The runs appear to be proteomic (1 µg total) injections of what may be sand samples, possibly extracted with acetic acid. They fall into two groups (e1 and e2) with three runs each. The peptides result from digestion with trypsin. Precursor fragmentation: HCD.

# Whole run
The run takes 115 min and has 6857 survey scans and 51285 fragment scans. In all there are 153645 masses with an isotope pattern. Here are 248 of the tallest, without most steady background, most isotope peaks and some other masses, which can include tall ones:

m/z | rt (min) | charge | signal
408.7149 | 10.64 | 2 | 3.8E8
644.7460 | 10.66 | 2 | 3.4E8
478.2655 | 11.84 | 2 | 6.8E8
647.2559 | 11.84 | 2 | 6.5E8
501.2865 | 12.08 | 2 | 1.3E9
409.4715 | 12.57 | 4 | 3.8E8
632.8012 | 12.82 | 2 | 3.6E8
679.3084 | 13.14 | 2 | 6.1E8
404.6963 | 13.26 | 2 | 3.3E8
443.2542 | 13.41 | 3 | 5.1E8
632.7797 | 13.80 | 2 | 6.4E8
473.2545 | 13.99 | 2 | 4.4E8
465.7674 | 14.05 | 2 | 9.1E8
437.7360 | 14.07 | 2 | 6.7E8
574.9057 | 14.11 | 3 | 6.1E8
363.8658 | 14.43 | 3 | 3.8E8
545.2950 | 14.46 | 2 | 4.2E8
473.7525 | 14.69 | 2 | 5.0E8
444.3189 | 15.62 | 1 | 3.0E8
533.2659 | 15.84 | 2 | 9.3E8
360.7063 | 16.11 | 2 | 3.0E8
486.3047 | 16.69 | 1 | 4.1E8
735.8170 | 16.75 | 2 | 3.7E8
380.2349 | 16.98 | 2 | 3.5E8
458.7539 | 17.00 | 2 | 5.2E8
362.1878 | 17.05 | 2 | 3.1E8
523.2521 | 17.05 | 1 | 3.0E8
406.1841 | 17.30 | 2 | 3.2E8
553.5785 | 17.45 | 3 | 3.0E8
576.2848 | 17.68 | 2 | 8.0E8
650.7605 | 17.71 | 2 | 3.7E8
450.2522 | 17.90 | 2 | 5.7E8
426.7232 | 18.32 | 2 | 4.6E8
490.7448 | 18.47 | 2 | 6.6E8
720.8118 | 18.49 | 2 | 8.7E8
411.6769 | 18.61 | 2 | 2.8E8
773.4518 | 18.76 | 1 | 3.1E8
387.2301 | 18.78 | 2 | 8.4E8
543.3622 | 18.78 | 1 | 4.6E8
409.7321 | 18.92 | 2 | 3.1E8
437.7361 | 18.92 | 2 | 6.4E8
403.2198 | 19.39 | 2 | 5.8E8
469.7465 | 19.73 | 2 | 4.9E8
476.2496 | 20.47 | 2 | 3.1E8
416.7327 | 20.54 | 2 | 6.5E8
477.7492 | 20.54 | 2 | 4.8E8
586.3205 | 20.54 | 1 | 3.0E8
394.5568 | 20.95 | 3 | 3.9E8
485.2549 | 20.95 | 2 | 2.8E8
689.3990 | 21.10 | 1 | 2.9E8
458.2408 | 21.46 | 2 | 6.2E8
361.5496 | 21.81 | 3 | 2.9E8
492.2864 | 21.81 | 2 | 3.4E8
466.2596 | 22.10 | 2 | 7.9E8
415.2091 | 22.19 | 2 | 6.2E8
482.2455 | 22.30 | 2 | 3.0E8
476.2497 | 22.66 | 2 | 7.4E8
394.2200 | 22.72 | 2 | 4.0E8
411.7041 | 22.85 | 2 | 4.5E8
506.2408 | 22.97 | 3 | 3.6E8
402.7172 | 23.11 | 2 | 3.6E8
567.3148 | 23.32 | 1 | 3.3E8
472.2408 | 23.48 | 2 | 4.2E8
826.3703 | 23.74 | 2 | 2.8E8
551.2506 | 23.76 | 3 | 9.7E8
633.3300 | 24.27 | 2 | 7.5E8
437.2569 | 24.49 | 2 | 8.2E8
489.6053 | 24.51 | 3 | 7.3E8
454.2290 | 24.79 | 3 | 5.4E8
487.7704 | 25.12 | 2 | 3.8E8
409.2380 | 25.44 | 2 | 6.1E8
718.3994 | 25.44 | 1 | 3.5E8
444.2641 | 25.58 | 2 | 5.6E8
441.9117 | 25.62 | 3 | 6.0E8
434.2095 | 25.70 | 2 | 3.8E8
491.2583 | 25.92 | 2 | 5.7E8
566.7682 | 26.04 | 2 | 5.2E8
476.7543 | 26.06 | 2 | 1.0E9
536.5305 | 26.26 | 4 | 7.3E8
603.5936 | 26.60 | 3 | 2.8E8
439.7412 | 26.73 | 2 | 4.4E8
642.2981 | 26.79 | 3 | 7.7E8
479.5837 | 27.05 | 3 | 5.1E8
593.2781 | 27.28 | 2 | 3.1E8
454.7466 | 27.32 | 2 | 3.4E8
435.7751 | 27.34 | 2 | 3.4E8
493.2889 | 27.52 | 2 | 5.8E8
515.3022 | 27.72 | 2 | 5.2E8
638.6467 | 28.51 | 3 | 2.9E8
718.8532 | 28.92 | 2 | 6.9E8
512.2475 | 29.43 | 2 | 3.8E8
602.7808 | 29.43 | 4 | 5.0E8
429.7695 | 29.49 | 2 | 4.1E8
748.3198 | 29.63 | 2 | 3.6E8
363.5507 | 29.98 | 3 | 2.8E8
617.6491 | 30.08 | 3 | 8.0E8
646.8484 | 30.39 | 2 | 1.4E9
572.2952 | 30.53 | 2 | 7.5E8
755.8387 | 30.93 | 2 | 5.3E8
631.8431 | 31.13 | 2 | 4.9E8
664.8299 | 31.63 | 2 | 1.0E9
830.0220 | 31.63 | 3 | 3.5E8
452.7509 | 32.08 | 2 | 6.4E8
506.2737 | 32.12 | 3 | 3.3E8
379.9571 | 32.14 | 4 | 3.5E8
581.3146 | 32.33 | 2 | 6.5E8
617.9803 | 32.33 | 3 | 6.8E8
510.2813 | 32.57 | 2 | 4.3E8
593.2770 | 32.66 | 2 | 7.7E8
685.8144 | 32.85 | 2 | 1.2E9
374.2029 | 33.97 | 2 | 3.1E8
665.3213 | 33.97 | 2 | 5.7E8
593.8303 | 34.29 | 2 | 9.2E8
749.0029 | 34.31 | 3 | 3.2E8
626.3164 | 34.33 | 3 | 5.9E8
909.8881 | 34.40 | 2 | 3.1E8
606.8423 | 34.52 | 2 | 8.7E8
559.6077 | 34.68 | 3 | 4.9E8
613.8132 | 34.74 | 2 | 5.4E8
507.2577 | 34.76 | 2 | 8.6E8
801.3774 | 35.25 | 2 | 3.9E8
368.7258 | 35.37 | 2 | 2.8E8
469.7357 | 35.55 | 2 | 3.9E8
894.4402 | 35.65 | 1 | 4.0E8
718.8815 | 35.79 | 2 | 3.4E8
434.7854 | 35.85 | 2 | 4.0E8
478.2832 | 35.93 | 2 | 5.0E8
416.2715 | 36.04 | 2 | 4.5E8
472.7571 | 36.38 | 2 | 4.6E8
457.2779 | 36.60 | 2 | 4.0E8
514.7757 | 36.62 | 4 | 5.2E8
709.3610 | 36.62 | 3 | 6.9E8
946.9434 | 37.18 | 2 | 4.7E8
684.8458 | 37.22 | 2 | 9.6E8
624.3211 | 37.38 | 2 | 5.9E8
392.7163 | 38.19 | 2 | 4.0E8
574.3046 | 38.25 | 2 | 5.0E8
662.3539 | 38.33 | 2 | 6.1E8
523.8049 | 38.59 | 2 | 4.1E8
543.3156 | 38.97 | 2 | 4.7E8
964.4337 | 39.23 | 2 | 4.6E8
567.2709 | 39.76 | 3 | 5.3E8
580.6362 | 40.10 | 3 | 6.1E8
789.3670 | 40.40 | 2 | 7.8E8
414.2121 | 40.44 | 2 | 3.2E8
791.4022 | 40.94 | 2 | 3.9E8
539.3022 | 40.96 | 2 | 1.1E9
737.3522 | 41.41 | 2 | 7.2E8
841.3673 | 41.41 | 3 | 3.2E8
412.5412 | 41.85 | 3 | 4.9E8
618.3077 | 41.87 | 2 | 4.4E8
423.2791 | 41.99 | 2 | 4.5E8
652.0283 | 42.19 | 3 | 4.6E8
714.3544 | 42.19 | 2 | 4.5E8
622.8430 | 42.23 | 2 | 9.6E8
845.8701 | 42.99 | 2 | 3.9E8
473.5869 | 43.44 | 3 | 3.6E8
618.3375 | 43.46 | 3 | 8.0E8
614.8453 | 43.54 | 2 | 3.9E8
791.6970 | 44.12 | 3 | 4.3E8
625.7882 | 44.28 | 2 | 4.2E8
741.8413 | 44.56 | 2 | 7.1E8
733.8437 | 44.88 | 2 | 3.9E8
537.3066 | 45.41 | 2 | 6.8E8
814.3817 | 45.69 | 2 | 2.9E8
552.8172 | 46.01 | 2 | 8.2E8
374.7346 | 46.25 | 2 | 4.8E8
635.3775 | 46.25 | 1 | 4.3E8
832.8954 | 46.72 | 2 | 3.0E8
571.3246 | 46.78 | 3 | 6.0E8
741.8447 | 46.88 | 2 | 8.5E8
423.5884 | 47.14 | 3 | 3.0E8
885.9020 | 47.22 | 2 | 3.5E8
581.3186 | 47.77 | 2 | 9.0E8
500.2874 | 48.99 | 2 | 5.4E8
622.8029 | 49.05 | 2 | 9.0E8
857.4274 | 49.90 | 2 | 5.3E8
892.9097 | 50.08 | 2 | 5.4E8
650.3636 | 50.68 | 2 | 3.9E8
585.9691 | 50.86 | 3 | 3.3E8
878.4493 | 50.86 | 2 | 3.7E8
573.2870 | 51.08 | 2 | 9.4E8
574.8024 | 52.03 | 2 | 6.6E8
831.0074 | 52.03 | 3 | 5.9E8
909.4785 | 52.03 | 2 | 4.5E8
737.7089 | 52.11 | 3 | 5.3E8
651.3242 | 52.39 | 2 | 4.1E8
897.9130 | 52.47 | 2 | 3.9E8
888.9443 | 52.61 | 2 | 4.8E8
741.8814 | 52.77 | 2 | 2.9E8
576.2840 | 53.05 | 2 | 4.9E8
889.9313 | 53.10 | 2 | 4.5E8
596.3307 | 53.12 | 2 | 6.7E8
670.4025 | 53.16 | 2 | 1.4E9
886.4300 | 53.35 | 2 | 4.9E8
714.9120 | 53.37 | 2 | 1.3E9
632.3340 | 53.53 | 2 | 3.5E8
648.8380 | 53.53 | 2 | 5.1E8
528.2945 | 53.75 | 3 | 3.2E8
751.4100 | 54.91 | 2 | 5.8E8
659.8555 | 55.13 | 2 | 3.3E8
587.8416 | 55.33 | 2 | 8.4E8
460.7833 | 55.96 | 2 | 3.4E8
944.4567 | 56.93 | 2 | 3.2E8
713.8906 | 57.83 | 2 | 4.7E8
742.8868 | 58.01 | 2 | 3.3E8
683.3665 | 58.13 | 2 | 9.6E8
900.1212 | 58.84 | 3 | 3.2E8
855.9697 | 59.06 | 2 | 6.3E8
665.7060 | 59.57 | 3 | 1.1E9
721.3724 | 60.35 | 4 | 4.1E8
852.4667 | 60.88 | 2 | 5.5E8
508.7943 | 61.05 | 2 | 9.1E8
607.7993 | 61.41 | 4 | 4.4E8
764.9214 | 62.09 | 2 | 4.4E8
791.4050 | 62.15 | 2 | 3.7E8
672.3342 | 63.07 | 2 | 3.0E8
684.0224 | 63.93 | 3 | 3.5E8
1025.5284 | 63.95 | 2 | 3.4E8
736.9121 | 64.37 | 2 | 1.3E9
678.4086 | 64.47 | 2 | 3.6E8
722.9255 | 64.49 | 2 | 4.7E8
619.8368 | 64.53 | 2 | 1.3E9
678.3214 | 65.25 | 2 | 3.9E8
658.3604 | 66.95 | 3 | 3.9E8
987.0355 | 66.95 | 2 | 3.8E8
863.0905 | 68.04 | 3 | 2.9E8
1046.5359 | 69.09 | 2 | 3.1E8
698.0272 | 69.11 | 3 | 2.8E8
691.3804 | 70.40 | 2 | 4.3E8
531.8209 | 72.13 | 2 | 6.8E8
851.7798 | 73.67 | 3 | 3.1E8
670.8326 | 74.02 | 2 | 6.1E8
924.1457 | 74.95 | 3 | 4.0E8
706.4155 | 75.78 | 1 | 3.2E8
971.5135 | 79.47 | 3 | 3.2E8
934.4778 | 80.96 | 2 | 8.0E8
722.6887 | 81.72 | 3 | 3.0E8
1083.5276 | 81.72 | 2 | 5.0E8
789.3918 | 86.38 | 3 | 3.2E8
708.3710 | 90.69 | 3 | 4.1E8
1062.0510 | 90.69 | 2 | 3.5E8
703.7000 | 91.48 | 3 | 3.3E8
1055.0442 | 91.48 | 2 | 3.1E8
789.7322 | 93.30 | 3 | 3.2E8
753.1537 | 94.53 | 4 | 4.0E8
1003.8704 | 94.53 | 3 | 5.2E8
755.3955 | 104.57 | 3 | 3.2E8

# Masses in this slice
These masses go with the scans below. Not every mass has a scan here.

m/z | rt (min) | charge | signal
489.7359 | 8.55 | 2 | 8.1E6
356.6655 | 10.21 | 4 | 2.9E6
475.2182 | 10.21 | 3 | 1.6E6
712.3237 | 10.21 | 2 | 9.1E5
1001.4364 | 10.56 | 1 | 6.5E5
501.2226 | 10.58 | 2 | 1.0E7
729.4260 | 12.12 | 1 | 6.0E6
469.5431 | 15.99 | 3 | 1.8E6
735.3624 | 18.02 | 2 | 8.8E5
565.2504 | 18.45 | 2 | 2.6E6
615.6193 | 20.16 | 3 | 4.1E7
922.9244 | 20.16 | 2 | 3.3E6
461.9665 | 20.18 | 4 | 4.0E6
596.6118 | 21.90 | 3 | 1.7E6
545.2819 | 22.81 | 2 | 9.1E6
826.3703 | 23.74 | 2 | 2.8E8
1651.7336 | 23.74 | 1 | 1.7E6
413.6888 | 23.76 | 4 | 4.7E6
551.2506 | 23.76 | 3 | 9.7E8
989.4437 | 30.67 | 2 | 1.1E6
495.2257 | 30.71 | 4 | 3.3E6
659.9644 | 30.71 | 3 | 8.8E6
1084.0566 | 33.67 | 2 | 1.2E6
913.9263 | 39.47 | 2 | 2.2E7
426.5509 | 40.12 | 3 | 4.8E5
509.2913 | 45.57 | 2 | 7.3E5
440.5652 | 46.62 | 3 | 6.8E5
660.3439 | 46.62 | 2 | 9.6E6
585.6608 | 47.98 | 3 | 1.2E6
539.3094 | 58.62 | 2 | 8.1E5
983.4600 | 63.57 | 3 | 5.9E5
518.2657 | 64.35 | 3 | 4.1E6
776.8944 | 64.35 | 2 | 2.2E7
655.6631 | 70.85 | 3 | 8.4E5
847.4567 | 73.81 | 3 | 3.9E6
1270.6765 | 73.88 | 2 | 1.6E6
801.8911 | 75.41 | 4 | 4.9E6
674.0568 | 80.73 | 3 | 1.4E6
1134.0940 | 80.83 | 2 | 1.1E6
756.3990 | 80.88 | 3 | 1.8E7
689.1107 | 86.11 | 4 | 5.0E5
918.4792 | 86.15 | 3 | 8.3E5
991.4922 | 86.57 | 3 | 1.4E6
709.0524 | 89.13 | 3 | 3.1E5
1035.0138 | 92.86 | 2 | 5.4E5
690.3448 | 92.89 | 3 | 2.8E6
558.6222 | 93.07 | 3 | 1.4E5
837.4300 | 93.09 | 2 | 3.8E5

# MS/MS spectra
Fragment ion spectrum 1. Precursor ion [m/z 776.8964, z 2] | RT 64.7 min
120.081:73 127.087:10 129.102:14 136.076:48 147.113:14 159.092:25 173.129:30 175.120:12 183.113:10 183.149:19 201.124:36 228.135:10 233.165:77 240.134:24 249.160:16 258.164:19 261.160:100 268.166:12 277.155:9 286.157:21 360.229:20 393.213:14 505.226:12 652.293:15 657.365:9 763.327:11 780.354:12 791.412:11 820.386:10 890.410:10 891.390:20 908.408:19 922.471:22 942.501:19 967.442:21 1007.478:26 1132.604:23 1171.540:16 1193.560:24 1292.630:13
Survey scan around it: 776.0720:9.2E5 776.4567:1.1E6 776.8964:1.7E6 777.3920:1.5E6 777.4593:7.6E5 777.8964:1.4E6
Ranked matches:
1. FLVWVQQFDENK [99%]
Peaks accounted for:
261.160: b2
233.165: a2
120.081: immonium F
1007.478: y8
159.092: immonium W
1193.560: y9
286.157: int VW
891.390: y7-NH3
360.229: b3
908.408: y7
652.293: y5
147.113: y1
129.102: y1-H2O
1292.630: b10
780.354: y6
505.226: y4
763.327: y6-NH3
228.135: int VQ

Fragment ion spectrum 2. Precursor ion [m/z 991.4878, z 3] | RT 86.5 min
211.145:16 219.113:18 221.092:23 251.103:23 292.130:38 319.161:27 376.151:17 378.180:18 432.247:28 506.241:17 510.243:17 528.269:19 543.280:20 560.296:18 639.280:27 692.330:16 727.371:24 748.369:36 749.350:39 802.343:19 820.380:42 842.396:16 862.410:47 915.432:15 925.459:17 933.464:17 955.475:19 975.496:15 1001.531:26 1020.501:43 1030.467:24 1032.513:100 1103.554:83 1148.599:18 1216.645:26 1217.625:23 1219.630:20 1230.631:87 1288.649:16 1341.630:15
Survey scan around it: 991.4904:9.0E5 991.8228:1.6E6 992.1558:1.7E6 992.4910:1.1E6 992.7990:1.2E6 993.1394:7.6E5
Ranked matches:
1. GYAFAEYLDPTLTDQAIAGLNGMQLGDK [99%]
Peaks accounted for:
1032.513: y10
1103.554: y11
862.410: y8
1020.501: y20-H2O^2
292.130: b3
748.369: y7
432.247: y4
639.280: b6
319.161: y3
1216.645: y12
1030.467: b9
221.092: b2
543.280: y5-NH3
528.269: int PTLTD
802.343: b7
560.296: y5
219.113: int AF
510.243: b5
915.432: b8
975.496: y9
1341.630: b12

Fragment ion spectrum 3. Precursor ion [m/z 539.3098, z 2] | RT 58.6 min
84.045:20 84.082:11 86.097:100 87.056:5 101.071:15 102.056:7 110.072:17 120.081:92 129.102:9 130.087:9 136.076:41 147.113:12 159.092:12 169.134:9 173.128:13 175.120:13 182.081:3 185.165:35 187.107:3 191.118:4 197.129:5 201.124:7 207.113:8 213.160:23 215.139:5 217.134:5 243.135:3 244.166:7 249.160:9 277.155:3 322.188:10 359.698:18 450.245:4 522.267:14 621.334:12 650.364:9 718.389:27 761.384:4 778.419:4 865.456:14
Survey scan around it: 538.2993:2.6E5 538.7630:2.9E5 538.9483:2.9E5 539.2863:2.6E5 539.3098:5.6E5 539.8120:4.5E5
Ranked matches:
1. LVFPVAEFR [99%]
Peaks accounted for:
86.097: immonium L/I
120.081: immonium F
185.165: a2
718.389: y6
213.160: b2
84.045: immonium E-H2O
359.698: y6^2
865.456: y7
522.267: y4
175.120: y1
621.334: y5
322.188: y2
169.134: int PV-CO
102.056: immonium E
197.129: int PV

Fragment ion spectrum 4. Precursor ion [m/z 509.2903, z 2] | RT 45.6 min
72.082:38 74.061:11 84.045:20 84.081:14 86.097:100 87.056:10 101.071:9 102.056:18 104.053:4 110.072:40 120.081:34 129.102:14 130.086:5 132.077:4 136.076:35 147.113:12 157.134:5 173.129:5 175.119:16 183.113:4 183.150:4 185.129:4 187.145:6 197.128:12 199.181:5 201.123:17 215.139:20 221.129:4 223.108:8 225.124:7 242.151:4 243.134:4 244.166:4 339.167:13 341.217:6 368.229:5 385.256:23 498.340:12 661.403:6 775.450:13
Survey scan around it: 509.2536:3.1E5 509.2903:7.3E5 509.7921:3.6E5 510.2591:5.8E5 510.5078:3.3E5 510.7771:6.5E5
Ranked matches:
1. ELNYLPLR [99%]
Peaks accounted for:
86.097: immonium L/I
136.076: immonium Y
385.256: y3
215.139: a2
84.045: immonium E-H2O
102.056: a1
175.119: y1
339.167: b3-H2O
775.450: y6
498.340: y4
87.056: immonium N
225.124: b2-H2O
661.403: y5
368.229: y3-NH3
243.134: b2

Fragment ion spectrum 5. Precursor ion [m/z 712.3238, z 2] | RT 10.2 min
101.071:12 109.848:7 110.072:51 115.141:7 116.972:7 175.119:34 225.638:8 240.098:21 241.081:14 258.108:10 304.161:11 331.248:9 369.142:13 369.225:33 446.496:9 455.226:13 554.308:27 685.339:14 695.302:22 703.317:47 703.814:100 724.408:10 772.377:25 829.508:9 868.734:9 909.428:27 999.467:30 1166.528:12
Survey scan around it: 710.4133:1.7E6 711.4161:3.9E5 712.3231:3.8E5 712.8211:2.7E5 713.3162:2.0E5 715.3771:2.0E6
Ranked matches:
1. QEQEHSMHIER [99%]
Peaks accounted for:
703.814: p-NH3^2
110.072: immonium H
703.317: p-H2O^2
175.119: y1
909.428: y7
554.308: y4
772.377: y6
240.098: b2-H2O
685.339: y5
241.081: b2-NH3
455.226: y7^2
369.142: b3-NH3
1166.528: y9
101.071: a1
304.161: y2
258.108: b2

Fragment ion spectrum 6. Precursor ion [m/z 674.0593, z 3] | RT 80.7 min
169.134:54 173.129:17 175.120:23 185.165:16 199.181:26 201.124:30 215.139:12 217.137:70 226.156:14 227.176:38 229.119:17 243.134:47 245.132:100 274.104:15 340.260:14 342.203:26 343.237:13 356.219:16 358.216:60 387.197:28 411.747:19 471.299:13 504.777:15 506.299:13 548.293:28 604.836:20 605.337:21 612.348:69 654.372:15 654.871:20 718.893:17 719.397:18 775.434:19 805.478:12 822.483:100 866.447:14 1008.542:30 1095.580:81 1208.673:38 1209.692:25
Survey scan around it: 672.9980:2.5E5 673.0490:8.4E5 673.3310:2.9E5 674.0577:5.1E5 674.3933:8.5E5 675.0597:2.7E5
Ranked matches:
1. LMLLLEVISGEPLPKPDR [99%]
Peaks accounted for:
245.132: b2
822.483: y7
1095.580: y10
217.137: a2
612.348: y5
358.216: b3
243.134: int LE
1208.673: y11
227.176: int LL
201.124: int IS
1008.542: y9
548.293: y10^2
387.197: y3
199.181: int LL-CO
342.203: int LEV
175.120: y1
605.337: y11^2 isotope
654.871: y12^2 isotope
604.836: y11^2
775.434: y14^2
411.747: y7^2
719.397: y13^2 isotope
718.893: y13^2
229.119: int EV
173.129: int IS-CO
356.219: int LLE
274.104: int SGE
504.777: y9^2
654.372: y12^2
340.260: int LLL
226.156: int PK
471.299: b4
215.139: int LE-CO

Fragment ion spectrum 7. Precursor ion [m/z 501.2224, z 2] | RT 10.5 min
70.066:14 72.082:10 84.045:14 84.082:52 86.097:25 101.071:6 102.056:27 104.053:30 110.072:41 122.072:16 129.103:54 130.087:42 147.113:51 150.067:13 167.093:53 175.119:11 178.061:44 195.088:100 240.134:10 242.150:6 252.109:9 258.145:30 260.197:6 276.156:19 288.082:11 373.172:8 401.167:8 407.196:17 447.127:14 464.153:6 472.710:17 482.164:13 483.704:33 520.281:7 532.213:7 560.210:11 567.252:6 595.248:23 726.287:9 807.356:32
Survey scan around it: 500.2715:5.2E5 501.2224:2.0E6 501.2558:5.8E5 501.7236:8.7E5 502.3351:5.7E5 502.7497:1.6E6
Ranked matches:
1. GHGDDIMEK [99%]
Peaks accounted for:
195.088: b2
129.103: y1-H2O
167.093: a2
84.082: immonium K-NH3
147.113: y1
130.087: y1-NH3
110.072: immonium H
807.356: y7
258.145: y2-H2O
104.053: immonium M
102.056: immonium E
86.097: immonium L/I
595.248: b6
276.156: y2
472.710: y8^2
407.196: y3
84.045: immonium E-H2O
482.164: b5
288.082: int GDD
726.287: b7
252.109: b3
401.167: int GDDI
520.281: y4
567.252: a6
464.153: b5-H2O

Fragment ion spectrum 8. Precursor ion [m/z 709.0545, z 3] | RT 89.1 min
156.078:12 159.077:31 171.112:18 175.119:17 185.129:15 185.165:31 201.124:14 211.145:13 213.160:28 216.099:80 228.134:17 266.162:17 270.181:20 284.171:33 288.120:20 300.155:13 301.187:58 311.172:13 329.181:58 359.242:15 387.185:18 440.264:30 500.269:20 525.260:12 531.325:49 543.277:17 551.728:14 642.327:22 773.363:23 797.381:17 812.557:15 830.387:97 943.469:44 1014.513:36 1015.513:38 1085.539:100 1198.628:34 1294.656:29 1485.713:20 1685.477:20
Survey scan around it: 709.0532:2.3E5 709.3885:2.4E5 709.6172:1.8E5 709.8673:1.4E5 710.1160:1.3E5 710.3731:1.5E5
Ranked matches:
1. SAGLVLVTDAIAALGMSDGVHK [99%]
Peaks accounted for:
1085.539: y11
830.387: y8
216.099: b3
301.187: a4
329.181: b4
943.469: y9
1015.513: y10 isotope
1014.513: y10
1198.628: y12
284.171: y2
185.165: int LV-CO
159.077: b2
440.264: y4
213.160: int LV
773.363: y7
642.327: y6
288.120: int TDA
270.181: int GLV
171.112: int GL
387.185: y7^2
543.277: y11^2
266.162: y2-H2O
185.129: int AI
201.124: int VT
300.155: int DAI
311.172: b4-H2O

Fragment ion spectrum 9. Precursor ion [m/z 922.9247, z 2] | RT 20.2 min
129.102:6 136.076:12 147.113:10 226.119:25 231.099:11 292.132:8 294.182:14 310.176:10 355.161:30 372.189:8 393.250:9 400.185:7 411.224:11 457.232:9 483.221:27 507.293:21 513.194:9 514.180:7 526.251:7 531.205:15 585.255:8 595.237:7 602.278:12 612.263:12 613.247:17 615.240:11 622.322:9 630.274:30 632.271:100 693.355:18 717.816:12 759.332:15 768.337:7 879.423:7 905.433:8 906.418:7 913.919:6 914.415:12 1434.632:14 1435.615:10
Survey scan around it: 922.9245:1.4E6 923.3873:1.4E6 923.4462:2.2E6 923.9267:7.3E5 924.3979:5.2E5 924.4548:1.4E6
Ranked matches:
1. HYRPTVNYC(cam)QDTYK [90%]
Peaks accounted for:
759.332: b12-H2O^2
1434.632: b11
717.816: b11^2
914.415: p-NH3^2
136.076: immonium Y
411.224: y3
310.176: y2
147.113: y1
457.232: b3
768.337: b12^2
526.251: y4
913.919: p-H2O^2
129.102: y1-H2O

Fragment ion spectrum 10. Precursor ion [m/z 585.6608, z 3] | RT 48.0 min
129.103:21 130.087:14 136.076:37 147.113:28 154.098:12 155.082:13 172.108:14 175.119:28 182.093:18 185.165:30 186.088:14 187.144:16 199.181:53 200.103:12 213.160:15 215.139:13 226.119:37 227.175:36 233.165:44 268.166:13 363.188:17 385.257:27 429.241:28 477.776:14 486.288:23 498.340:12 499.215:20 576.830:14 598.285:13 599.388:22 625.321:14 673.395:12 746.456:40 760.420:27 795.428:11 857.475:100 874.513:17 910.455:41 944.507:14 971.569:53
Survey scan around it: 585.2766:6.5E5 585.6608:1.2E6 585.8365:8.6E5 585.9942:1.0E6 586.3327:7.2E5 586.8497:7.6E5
Ranked matches:
1. LLATLGGNASPSAQDVLK [90%]
Peaks accounted for:
857.475: y8
199.181: a2
227.175: b2
429.241: y8^2
147.113: y1
760.420: y7
129.103: y1-H2O
499.215: int PSAQD
130.087: y1-NH3
944.507: y9
598.285: int PSAQDV
673.395: y6

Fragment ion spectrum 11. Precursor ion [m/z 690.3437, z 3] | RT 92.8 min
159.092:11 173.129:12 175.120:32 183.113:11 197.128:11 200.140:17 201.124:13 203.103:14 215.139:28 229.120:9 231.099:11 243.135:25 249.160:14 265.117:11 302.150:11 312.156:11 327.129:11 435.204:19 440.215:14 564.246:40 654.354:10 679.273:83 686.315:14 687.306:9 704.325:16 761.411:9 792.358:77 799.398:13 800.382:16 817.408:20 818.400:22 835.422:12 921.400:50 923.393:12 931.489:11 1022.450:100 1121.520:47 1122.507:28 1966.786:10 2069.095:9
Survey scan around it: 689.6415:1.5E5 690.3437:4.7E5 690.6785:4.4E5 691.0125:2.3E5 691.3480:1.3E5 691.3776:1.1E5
Ranked matches:
1. IENTLTYIVTELDEMER [99%]
Peaks accounted for:
1022.450: y8
679.273: y5
792.358: y6
921.400: y7
1121.520: y9
564.246: y4
175.120: y1
215.139: a2
243.135: b2
818.400: b7-NH3
817.408: b7-H2O
435.204: y3
203.103: int TE-CO
440.215: b4-H2O
201.124: int VT
173.129: int VT-CO
835.422: b7
183.113: int VT-H2O
265.117: int TY
231.099: int TE
654.354: b6-H2O
229.120: int LD

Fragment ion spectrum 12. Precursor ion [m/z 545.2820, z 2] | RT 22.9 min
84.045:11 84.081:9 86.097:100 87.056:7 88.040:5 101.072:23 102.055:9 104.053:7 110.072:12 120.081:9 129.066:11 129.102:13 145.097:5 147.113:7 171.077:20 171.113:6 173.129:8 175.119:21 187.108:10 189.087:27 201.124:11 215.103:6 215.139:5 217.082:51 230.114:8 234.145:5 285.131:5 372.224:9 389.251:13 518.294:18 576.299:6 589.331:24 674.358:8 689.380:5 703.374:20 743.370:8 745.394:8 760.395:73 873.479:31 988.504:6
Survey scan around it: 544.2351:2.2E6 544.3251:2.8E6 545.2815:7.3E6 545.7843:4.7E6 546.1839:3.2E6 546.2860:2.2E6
Ranked matches:
1. TDLGNAETIR [99%]
Peaks accounted for:
86.097: immonium L/I
760.395: y7
217.082: b2
873.479: y8
189.087: a2
589.331: y5
175.119: y1
703.374: y6
518.294: y4
389.251: y3
84.045: immonium E-H2O
372.224: y3-NH3
102.055: immonium E
743.370: y7-NH3
87.056: immonium N
988.504: y9
171.113: int LG
88.040: immonium D
215.139: int TI

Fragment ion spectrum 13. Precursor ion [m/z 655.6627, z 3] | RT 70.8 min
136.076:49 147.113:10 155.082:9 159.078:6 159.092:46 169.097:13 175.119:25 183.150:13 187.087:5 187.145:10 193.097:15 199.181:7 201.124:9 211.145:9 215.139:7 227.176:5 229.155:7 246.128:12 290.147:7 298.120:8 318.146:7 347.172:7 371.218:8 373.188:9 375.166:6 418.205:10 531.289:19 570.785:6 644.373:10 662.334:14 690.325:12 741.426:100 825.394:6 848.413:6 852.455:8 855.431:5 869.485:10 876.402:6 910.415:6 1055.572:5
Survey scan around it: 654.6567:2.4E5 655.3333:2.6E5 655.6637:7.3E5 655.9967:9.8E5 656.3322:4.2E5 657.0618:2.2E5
Ranked matches:
1. GYPAFGPGYWQPLIQDR [99%]
Peaks accounted for:
741.426: y6
136.076: immonium Y
159.092: immonium W
175.119: y1
531.289: y4
193.097: a2
662.334: a7
169.097: int PA
183.150: int PL-CO
690.325: b7
418.205: y3
869.485: y7
644.373: y5
211.145: int PL
155.082: int GP
373.188: int PAFG
371.218: y6^2
852.455: y7-NH3
318.146: b3
290.147: y2
199.181: int LI-CO
375.166: int GPGY
910.415: b9
1055.572: y8
227.176: int LI

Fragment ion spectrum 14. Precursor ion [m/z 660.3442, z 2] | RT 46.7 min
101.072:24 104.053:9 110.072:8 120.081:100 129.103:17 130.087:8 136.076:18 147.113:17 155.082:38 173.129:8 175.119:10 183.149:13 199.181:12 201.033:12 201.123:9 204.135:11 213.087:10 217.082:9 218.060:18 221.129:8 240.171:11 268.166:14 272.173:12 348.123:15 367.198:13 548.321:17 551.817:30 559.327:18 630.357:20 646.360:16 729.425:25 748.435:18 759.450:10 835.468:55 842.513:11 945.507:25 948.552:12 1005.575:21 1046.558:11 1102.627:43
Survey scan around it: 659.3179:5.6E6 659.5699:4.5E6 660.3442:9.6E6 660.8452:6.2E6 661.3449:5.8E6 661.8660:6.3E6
Ranked matches:
1. GC(cam)PGISSIYLPR [99%]
Peaks accounted for:
835.468: y7
1102.627: y10
551.817: y10^2
1005.575: y9
136.076: immonium Y
748.435: y6
218.060: b2
548.321: y4
268.166: int PGI
272.173: y2
948.552: y8
175.119: y1

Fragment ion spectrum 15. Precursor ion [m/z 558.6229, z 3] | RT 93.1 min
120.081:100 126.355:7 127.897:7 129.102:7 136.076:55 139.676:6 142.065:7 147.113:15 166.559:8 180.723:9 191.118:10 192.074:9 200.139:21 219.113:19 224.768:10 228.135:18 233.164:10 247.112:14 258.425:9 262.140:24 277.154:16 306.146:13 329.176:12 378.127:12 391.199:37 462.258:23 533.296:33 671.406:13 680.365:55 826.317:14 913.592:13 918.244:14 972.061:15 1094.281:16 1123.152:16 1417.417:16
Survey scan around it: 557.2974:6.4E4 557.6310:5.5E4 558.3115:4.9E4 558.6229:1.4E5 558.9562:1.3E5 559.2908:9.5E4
Ranked matches:
1. NLYLFDDIFASLDK [99%]
Peaks accounted for:
120.081: immonium F
136.076: immonium Y
680.365: y6
391.199: b3
533.296: y5
262.140: y2
462.258: y4
200.139: a2
219.113: int FA
228.135: b2
277.154: int LY
147.113: y1
306.146: int FAS
191.118: int FA-CO
129.102: y1-H2O

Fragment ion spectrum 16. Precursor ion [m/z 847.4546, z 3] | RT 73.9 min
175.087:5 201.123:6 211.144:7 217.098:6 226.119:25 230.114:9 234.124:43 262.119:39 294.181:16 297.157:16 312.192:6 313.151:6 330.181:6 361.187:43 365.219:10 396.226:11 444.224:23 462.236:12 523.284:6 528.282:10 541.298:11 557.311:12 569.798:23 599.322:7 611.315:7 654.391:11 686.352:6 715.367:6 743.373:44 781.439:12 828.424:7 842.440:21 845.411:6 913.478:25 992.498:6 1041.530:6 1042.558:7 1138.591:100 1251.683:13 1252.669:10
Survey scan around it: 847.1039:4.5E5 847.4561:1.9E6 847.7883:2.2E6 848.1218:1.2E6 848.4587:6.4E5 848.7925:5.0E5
Ranked matches:
1. NFVTISSPLTTQLPQAVGSAYAFK [99%]
Peaks accounted for:
1138.591: y11
743.373: y7
361.187: b3
234.124: a2
262.119: b2
226.119: int PQ
913.478: y9
444.224: b4-H2O
569.798: y11^2
842.440: y8
294.181: y2
297.157: int PQA
1251.683: y12
462.236: b4
557.311: b5-H2O
541.298: int PLTTQ
396.226: int PQAV
528.282: y4
365.219: y3
230.114: int TQ
211.144: int PL
599.322: y5
1042.558: b10-H2O
828.424: b8-H2O
312.192: int PLT
686.352: y6
1041.530: y10
201.123: int VT

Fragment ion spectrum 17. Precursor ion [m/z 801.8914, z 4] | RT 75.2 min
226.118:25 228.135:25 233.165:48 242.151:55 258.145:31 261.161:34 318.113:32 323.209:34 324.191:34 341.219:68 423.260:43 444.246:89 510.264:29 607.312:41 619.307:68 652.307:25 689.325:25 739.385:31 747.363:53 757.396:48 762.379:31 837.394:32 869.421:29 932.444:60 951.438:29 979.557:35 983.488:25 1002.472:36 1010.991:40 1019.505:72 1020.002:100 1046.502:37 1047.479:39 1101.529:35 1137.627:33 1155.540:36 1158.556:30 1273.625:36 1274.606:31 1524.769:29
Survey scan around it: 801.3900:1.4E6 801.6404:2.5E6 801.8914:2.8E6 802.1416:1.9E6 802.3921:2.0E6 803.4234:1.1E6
Ranked matches: not identified
Several fragments fit a peptide of similar m/z: QLVVMGEMNYGENTIHININGQQSQEQK [z=4] - b2 242.151, b3 341.219, y5 619.307, y6 747.363, b7 757.396, y8 932.444, b9 1002.472

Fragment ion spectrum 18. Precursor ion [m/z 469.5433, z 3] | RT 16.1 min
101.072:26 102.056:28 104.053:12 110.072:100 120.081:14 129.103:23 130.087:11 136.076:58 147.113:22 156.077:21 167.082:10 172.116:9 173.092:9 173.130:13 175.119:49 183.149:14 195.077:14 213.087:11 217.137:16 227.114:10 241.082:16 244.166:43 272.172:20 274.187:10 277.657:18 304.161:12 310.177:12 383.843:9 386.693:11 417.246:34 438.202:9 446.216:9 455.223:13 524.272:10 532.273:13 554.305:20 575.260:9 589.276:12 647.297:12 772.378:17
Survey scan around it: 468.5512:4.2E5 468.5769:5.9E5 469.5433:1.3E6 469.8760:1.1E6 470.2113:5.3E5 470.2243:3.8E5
Relative to scan 5, this peptide measures about 17.02 Da lighter. Shared peaks include that scan's y1, y2, y4, y6 and y7^2. Shifted by that mass: scan 5's b2 to 241.082.
Ranked matches:
1. (pyro)-QEQEHSMHIER [99%]
Peaks accounted for:
110.072: immonium H
175.119: y1
417.246: y3
102.056: immonium E
101.072: immonium Q
554.305: y4
277.657: y4^2
772.378: y6
241.082: b2
455.223: y7^2
104.053: immonium M
304.161: y2
213.087: a2
386.693: y6^2
446.216: y7-H2O^2
575.260: y9-NH3^2

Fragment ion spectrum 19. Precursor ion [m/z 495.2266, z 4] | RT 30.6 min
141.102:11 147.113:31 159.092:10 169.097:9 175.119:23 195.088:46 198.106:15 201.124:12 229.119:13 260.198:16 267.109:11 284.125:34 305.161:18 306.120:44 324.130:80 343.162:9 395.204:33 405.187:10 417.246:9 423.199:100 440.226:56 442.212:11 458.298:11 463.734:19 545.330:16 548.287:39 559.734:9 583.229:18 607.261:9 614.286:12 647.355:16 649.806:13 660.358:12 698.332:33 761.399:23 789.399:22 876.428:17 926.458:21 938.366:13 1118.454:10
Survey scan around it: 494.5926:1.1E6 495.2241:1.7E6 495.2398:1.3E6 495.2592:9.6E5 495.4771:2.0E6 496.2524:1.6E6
Ranked matches:
1. HGEVC(cam)PADWHEDSPTIK [99%]
Peaks accounted for:
423.199: b4
324.130: b3
195.088: b2
306.120: b3-H2O
284.125: int PAD
395.204: y7^2
698.332: y12^2
147.113: y1
789.399: y7
926.458: y8
463.734: y8^2
583.229: b5
260.198: y2
545.330: y5
229.119: int EV
649.806: y11^2
614.286: y10^2
201.124: int EV-CO
660.358: y6
141.102: int PA-CO
458.298: y4
267.109: int HE
405.187: b4-H2O
159.092: immonium W
607.261: int PADWH
169.097: int PA

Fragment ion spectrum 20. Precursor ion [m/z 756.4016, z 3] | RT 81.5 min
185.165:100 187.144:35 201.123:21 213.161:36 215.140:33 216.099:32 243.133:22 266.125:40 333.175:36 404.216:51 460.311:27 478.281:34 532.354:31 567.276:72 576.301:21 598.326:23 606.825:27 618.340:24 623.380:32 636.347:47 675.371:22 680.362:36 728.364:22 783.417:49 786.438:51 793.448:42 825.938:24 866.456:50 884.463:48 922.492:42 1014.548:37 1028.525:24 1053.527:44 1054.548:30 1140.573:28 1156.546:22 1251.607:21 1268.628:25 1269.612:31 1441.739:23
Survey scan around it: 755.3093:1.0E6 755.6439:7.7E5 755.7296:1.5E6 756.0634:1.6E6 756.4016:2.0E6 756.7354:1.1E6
Ranked matches:
1. IVELYHAGEAGLDLYYSLLK [90%]
Peaks accounted for:
185.165: a2
786.438: y6
266.125: int HAG
1014.548: y8
213.161: b2
187.144: y3^2
623.380: y5
1140.573: b11
460.311: y4
618.340: b5
1441.739: y13

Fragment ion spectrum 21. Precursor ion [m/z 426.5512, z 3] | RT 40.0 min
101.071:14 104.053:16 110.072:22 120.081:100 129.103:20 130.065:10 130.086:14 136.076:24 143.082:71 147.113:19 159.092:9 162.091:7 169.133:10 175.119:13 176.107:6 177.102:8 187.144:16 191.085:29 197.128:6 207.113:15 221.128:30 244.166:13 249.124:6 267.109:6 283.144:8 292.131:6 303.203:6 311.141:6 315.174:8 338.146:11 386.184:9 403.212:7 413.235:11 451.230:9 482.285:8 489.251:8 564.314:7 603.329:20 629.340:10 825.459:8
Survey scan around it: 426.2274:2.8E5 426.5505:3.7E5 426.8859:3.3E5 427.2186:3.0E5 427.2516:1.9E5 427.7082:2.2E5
Ranked matches:
1. SMFSPVHFTPK [90%]
Peaks accounted for:
120.081: immonium F
191.085: a2
110.072: immonium H
129.103: y1-H2O
147.113: y1
104.053: immonium M
130.086: y1-NH3
244.166: y2
413.235: y7^2
629.340: y5
386.184: int HFT
825.459: y7
315.174: y5^2

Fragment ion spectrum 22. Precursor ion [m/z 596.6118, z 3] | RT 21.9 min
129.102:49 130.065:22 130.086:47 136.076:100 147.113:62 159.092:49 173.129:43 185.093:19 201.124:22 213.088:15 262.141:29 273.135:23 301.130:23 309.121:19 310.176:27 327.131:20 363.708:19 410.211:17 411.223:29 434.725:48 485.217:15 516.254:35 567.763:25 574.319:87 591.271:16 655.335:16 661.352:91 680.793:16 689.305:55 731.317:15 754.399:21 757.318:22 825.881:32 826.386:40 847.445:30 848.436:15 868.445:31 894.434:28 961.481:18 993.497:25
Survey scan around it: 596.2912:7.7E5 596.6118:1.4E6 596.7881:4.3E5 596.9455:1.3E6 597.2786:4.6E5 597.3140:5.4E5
Against scan 9, the neutral mass is about 57.02 Da lighter. Shared peaks include that scan's y1, y2 and y3. Moved by the same mass, divided by the ion's charge: scan 9's b11^2 to 689.305.
Ranked matches:
1. HYRPTVNYCQDTYK [99%]
Peaks accounted for:
136.076: immonium Y
147.113: y1
689.305: b11^2
129.102: y1-H2O
434.725: b7^2
130.086: y1-NH3
173.129: int TV-CO
826.386: y13^2 isotope
516.254: b8^2
825.881: y13^2
868.445: b7
411.223: y3
310.176: y2
567.763: b9^2
301.130: b2
273.135: a2
201.124: int TV
757.318: y6
754.399: b6
680.793: b11-NH3^2
655.335: b5
731.317: b12-NH3^2

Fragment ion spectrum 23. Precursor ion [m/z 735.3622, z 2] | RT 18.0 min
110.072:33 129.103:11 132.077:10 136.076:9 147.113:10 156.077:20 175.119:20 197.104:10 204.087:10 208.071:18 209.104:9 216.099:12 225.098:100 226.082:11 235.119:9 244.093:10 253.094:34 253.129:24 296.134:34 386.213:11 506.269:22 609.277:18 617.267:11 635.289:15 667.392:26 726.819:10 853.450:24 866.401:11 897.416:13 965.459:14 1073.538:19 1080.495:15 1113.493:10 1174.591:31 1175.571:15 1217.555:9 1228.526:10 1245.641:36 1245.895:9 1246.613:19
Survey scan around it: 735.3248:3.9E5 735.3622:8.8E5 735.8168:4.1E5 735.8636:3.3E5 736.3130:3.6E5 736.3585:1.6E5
Ranked matches:
1. SHATGYGEPLAPNR [99%]
Peaks accounted for:
225.098: b2
1245.641: y12
296.134: b3
110.072: immonium H
1174.591: y11
667.392: y6
853.450: y8
175.119: y1
1073.538: y10
386.213: y3
617.267: b6
197.104: a2
209.104: int HA
136.076: immonium Y

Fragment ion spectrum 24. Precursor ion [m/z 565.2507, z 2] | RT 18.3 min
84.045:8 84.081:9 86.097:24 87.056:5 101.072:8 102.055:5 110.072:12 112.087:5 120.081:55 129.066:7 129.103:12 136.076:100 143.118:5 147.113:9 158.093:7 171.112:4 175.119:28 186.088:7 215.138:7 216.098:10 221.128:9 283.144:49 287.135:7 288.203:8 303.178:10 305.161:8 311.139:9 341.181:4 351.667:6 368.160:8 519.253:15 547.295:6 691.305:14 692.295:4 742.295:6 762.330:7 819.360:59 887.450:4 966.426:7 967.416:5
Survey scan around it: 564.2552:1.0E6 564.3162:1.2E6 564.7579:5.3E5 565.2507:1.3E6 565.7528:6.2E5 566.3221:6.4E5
Ranked matches:
1. YFGAGDSEQR [99%]
Peaks accounted for:
136.076: immonium Y
819.360: y8
120.081: immonium F
283.144: a2
175.119: y1
519.253: y4
691.305: y6
303.178: y2
311.139: b2
101.072: immonium Q
84.045: immonium E-H2O
368.160: b3
186.088: int GAG
966.426: y9
158.093: y1-NH3
129.066: int GA
762.330: y7
102.055: immonium E
112.087: immonium R-NH3

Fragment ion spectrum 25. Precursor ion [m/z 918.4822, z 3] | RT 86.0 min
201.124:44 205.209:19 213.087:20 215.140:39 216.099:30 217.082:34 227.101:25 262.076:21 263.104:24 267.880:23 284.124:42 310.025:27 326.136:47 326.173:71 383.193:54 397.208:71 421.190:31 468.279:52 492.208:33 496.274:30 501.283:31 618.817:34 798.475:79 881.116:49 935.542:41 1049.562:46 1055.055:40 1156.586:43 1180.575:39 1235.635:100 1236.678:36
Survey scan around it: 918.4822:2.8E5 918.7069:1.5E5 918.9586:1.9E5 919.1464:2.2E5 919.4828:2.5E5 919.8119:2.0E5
Ranked matches:
1. LPDAVC(cam)FLSTLTSLGENHPAIVEAAK [90%]
Peaks accounted for:
1235.635: y12
798.475: y8
326.173: b3
397.208: b4
383.193: int PDAV
468.279: a5
1049.562: y10
201.124: y2-NH3
284.124: int PDA
935.542: y9
421.190: int C(cam)FL
496.274: b5

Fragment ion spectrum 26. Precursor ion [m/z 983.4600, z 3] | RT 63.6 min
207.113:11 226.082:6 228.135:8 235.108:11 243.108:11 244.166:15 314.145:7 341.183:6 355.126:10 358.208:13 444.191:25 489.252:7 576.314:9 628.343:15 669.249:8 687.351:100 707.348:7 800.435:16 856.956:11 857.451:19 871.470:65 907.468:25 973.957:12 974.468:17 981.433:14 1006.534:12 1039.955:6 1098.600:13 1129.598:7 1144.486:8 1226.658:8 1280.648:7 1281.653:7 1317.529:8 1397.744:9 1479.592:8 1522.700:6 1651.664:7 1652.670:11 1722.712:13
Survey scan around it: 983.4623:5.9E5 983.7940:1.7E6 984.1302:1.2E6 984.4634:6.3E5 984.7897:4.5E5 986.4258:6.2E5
Ranked matches:
1. YAYDSIMHYN(deam)GYTAAQNIAIPTMNPK [90%]
Peaks accounted for:
687.351: y6
871.470: y8
444.191: int PTMN
800.435: y7
244.166: y2
358.208: y3
1722.712: b15
1098.600: y10
207.113: a2
235.108: b2
1652.670: b14 isotope
243.108: int QN
1479.592: b12
1226.658: y11
1144.486: b9
228.135: int NI
1651.664: b14
489.252: y4
314.145: int AQN
341.183: y3-NH3

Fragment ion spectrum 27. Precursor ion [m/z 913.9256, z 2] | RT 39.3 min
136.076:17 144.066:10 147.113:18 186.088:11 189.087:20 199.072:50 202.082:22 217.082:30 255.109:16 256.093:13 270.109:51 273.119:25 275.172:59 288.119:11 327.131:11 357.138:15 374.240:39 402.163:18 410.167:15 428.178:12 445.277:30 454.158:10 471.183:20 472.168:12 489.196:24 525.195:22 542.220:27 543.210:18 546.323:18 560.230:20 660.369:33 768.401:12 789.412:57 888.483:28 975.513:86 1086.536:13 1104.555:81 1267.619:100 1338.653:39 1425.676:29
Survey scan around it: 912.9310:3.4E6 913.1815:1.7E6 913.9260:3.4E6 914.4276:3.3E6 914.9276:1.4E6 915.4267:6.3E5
Ranked matches:
1. DTANSAYESVENTAVGAK [99%]
Peaks accounted for:
1267.619: y12
975.513: y10
1104.555: y11
275.172: y3
789.412: y8
270.109: b3-H2O
199.072: b2-H2O
374.240: y4
1338.653: y13
660.369: y7
445.277: y5
217.082: b2
1425.676: y14
888.483: y9
542.220: b6-H2O
273.119: int ANS
489.196: b5
202.082: int NS
560.230: b6
189.087: a2
471.183: b5-H2O
543.210: b6-NH3
546.323: y6
147.113: y1
402.163: b4
136.076: immonium Y
255.109: int ANS-H2O
1086.536: y11-H2O
472.168: b5-NH3
288.119: b3
186.088: int AN

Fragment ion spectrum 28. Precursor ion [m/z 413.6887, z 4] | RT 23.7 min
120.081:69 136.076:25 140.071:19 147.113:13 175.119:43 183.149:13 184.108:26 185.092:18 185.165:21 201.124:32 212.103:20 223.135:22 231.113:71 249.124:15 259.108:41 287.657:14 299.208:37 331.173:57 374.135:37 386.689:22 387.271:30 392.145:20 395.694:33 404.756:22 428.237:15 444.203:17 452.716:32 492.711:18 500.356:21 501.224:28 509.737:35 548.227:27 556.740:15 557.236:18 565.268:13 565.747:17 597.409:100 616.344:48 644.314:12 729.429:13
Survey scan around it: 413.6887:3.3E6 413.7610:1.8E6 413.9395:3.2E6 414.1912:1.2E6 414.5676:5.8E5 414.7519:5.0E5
Ranked matches:
1. EFDLENNESENRR [99%]
Peaks accounted for:
120.081: immonium F
331.173: y5^2
175.119: y1
259.108: b2-H2O
374.135: b3-H2O
509.737: y8^2
395.694: y6^2
452.716: y7^2
501.224: y8-NH3^2
223.135: y3^2
386.689: y6-H2O^2
392.145: b3
565.747: y9-NH3^2
444.203: y7-NH3^2
428.237: y3-NH3
249.124: a2
287.657: y4^2
644.314: y5-NH3

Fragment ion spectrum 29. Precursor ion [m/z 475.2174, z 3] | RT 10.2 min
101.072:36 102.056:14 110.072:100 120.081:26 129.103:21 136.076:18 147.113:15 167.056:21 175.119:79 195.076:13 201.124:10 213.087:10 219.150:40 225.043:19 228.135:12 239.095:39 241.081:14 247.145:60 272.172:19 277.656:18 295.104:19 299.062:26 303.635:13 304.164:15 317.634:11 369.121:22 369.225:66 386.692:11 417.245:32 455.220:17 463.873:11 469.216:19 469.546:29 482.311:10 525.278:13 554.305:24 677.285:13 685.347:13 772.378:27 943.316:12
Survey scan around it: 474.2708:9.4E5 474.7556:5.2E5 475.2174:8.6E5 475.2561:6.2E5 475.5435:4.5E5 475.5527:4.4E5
Same neutral mass as scan 5, in a different charge state and at about the same time. Recurring here: that scan's y1, y2, y4, y5, y6 and y7^2.
Ranked matches:
1. QEQEHSMHIER [99%]
Peaks accounted for:
110.072: immonium H
175.119: y1
101.072: a1
417.245: y3
469.546: p-NH3^3
772.378: y6
554.305: y4
469.216: p-H2O^3
277.656: y4^2
455.220: y7^2
304.164: y2
241.081: b2-NH3
102.056: immonium E
685.347: y5
386.692: y6^2
317.634: b5-H2O^2

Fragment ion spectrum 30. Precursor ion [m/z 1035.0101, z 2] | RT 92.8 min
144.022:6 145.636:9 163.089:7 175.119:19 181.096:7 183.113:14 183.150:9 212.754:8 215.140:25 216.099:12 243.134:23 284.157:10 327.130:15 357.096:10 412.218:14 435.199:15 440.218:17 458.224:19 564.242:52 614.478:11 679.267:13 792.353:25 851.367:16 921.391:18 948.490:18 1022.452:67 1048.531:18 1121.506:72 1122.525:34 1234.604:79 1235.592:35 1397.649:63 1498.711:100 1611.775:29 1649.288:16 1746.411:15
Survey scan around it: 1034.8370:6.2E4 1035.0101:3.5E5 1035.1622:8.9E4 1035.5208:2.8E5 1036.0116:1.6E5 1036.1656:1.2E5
The same neutral mass as scan 11, at another charge and at about the same time. Recurring here: that scan's y1, y3, y4, y5, y6, y7, y8 and y9.
Ranked matches:
1. IENTLTYIVTELDEMER [99%]
Peaks accounted for:
1498.711: y12
1234.604: y10
1121.506: y9
1022.452: y8
1397.649: y11
564.242: y4
1611.775: y13
792.353: y6
215.140: a2
243.134: b2
175.119: y1
458.224: b4
921.391: y7
948.490: b8
440.218: b4-H2O
435.199: y3
679.267: y5

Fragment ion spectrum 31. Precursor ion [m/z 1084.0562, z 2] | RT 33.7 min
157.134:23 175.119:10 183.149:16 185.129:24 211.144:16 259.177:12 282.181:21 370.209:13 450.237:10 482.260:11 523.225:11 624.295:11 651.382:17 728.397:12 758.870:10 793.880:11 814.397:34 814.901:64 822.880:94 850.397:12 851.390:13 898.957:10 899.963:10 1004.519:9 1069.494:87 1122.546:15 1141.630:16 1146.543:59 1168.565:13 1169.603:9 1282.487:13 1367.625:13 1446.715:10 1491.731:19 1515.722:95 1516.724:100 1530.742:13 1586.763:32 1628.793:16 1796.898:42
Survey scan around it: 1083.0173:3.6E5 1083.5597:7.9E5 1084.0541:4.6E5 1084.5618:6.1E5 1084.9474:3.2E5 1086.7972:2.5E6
Ranked matches:
1. AIGQPIAPSYVPGTQSTHGER with an M+1 precursor [90%]
Peaks accounted for:
1516.724: y14 isotope
1515.722: y14
1069.494: y10
1796.898: y17
1586.763: y15
185.129: b2
157.134: a2
282.181: int PIA
651.382: b7
1168.565: y11
370.209: b4
793.880: y15^2
175.119: y1
898.957: y17^2
450.237: b5-NH3

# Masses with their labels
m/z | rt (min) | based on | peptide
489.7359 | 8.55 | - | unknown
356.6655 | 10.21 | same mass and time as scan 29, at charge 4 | QEQEHSMHIER
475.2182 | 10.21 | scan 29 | QEQEHSMHIER
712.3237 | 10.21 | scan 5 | QEQEHSMHIER
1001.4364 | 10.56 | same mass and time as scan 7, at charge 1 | GHGDDIMEK
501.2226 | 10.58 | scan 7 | GHGDDIMEK
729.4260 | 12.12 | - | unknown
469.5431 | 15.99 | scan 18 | (pyro)-QEQEHSMHIER
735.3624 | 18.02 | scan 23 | SHATGYGEPLAPNR
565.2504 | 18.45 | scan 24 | YFGAGDSEQR
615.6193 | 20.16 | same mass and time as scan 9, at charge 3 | HYRPTVNYC(cam)QDTYK
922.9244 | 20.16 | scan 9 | HYRPTVNYC(cam)QDTYK
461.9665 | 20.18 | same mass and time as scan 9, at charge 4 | HYRPTVNYC(cam)QDTYK
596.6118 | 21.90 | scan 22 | HYRPTVNYCQDTYK
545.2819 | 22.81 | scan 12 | TDLGNAETIR
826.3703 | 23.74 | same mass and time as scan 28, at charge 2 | EFDLENNESENRR
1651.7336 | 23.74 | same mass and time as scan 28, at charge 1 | EFDLENNESENRR
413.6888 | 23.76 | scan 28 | EFDLENNESENRR
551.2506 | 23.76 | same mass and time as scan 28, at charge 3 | EFDLENNESENRR
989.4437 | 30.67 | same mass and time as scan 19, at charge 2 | HGEVC(cam)PADWHEDSPTIK
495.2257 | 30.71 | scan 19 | HGEVC(cam)PADWHEDSPTIK
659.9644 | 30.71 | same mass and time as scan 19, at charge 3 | HGEVC(cam)PADWHEDSPTIK
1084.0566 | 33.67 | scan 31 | AIGQPIAPSYVPGTQSTHGER with an M+1 precursor
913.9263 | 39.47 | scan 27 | DTANSAYESVENTAVGAK
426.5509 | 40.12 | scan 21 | SMFSPVHFTPK
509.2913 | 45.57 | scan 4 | ELNYLPLR
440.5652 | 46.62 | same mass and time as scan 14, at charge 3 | GC(cam)PGISSIYLPR
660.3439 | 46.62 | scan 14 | GC(cam)PGISSIYLPR
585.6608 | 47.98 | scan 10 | LLATLGGNASPSAQDVLK
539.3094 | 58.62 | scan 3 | LVFPVAEFR
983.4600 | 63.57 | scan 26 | YAYDSIMHYN(deam)GYTAAQNIAIPTMNPK
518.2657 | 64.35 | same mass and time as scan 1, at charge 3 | FLVWVQQFDENK
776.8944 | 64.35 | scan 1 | FLVWVQQFDENK
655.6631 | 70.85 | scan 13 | GYPAFGPGYWQPLIQDR
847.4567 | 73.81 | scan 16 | NFVTISSPLTTQLPQAVGSAYAFK
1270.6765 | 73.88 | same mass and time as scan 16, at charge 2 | NFVTISSPLTTQLPQAVGSAYAFK
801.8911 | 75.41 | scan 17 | unknown
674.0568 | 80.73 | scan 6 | LMLLLEVISGEPLPKPDR
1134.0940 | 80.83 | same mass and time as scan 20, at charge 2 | IVELYHAGEAGLDLYYSLLK
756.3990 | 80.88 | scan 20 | IVELYHAGEAGLDLYYSLLK
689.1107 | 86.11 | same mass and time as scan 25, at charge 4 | LPDAVC(cam)FLSTLTSLGENHPAIVEAAK
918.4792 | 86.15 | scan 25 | LPDAVC(cam)FLSTLTSLGENHPAIVEAAK
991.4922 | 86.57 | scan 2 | GYAFAEYLDPTLTDQAIAGLNGMQLGDK
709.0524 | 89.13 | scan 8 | SAGLVLVTDAIAALGMSDGVHK
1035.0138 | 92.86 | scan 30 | IENTLTYIVTELDEMER
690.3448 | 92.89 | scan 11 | IENTLTYIVTELDEMER
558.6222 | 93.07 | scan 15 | NLYLFDDIFASLDK
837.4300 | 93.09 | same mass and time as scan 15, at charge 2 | NLYLFDDIFASLDK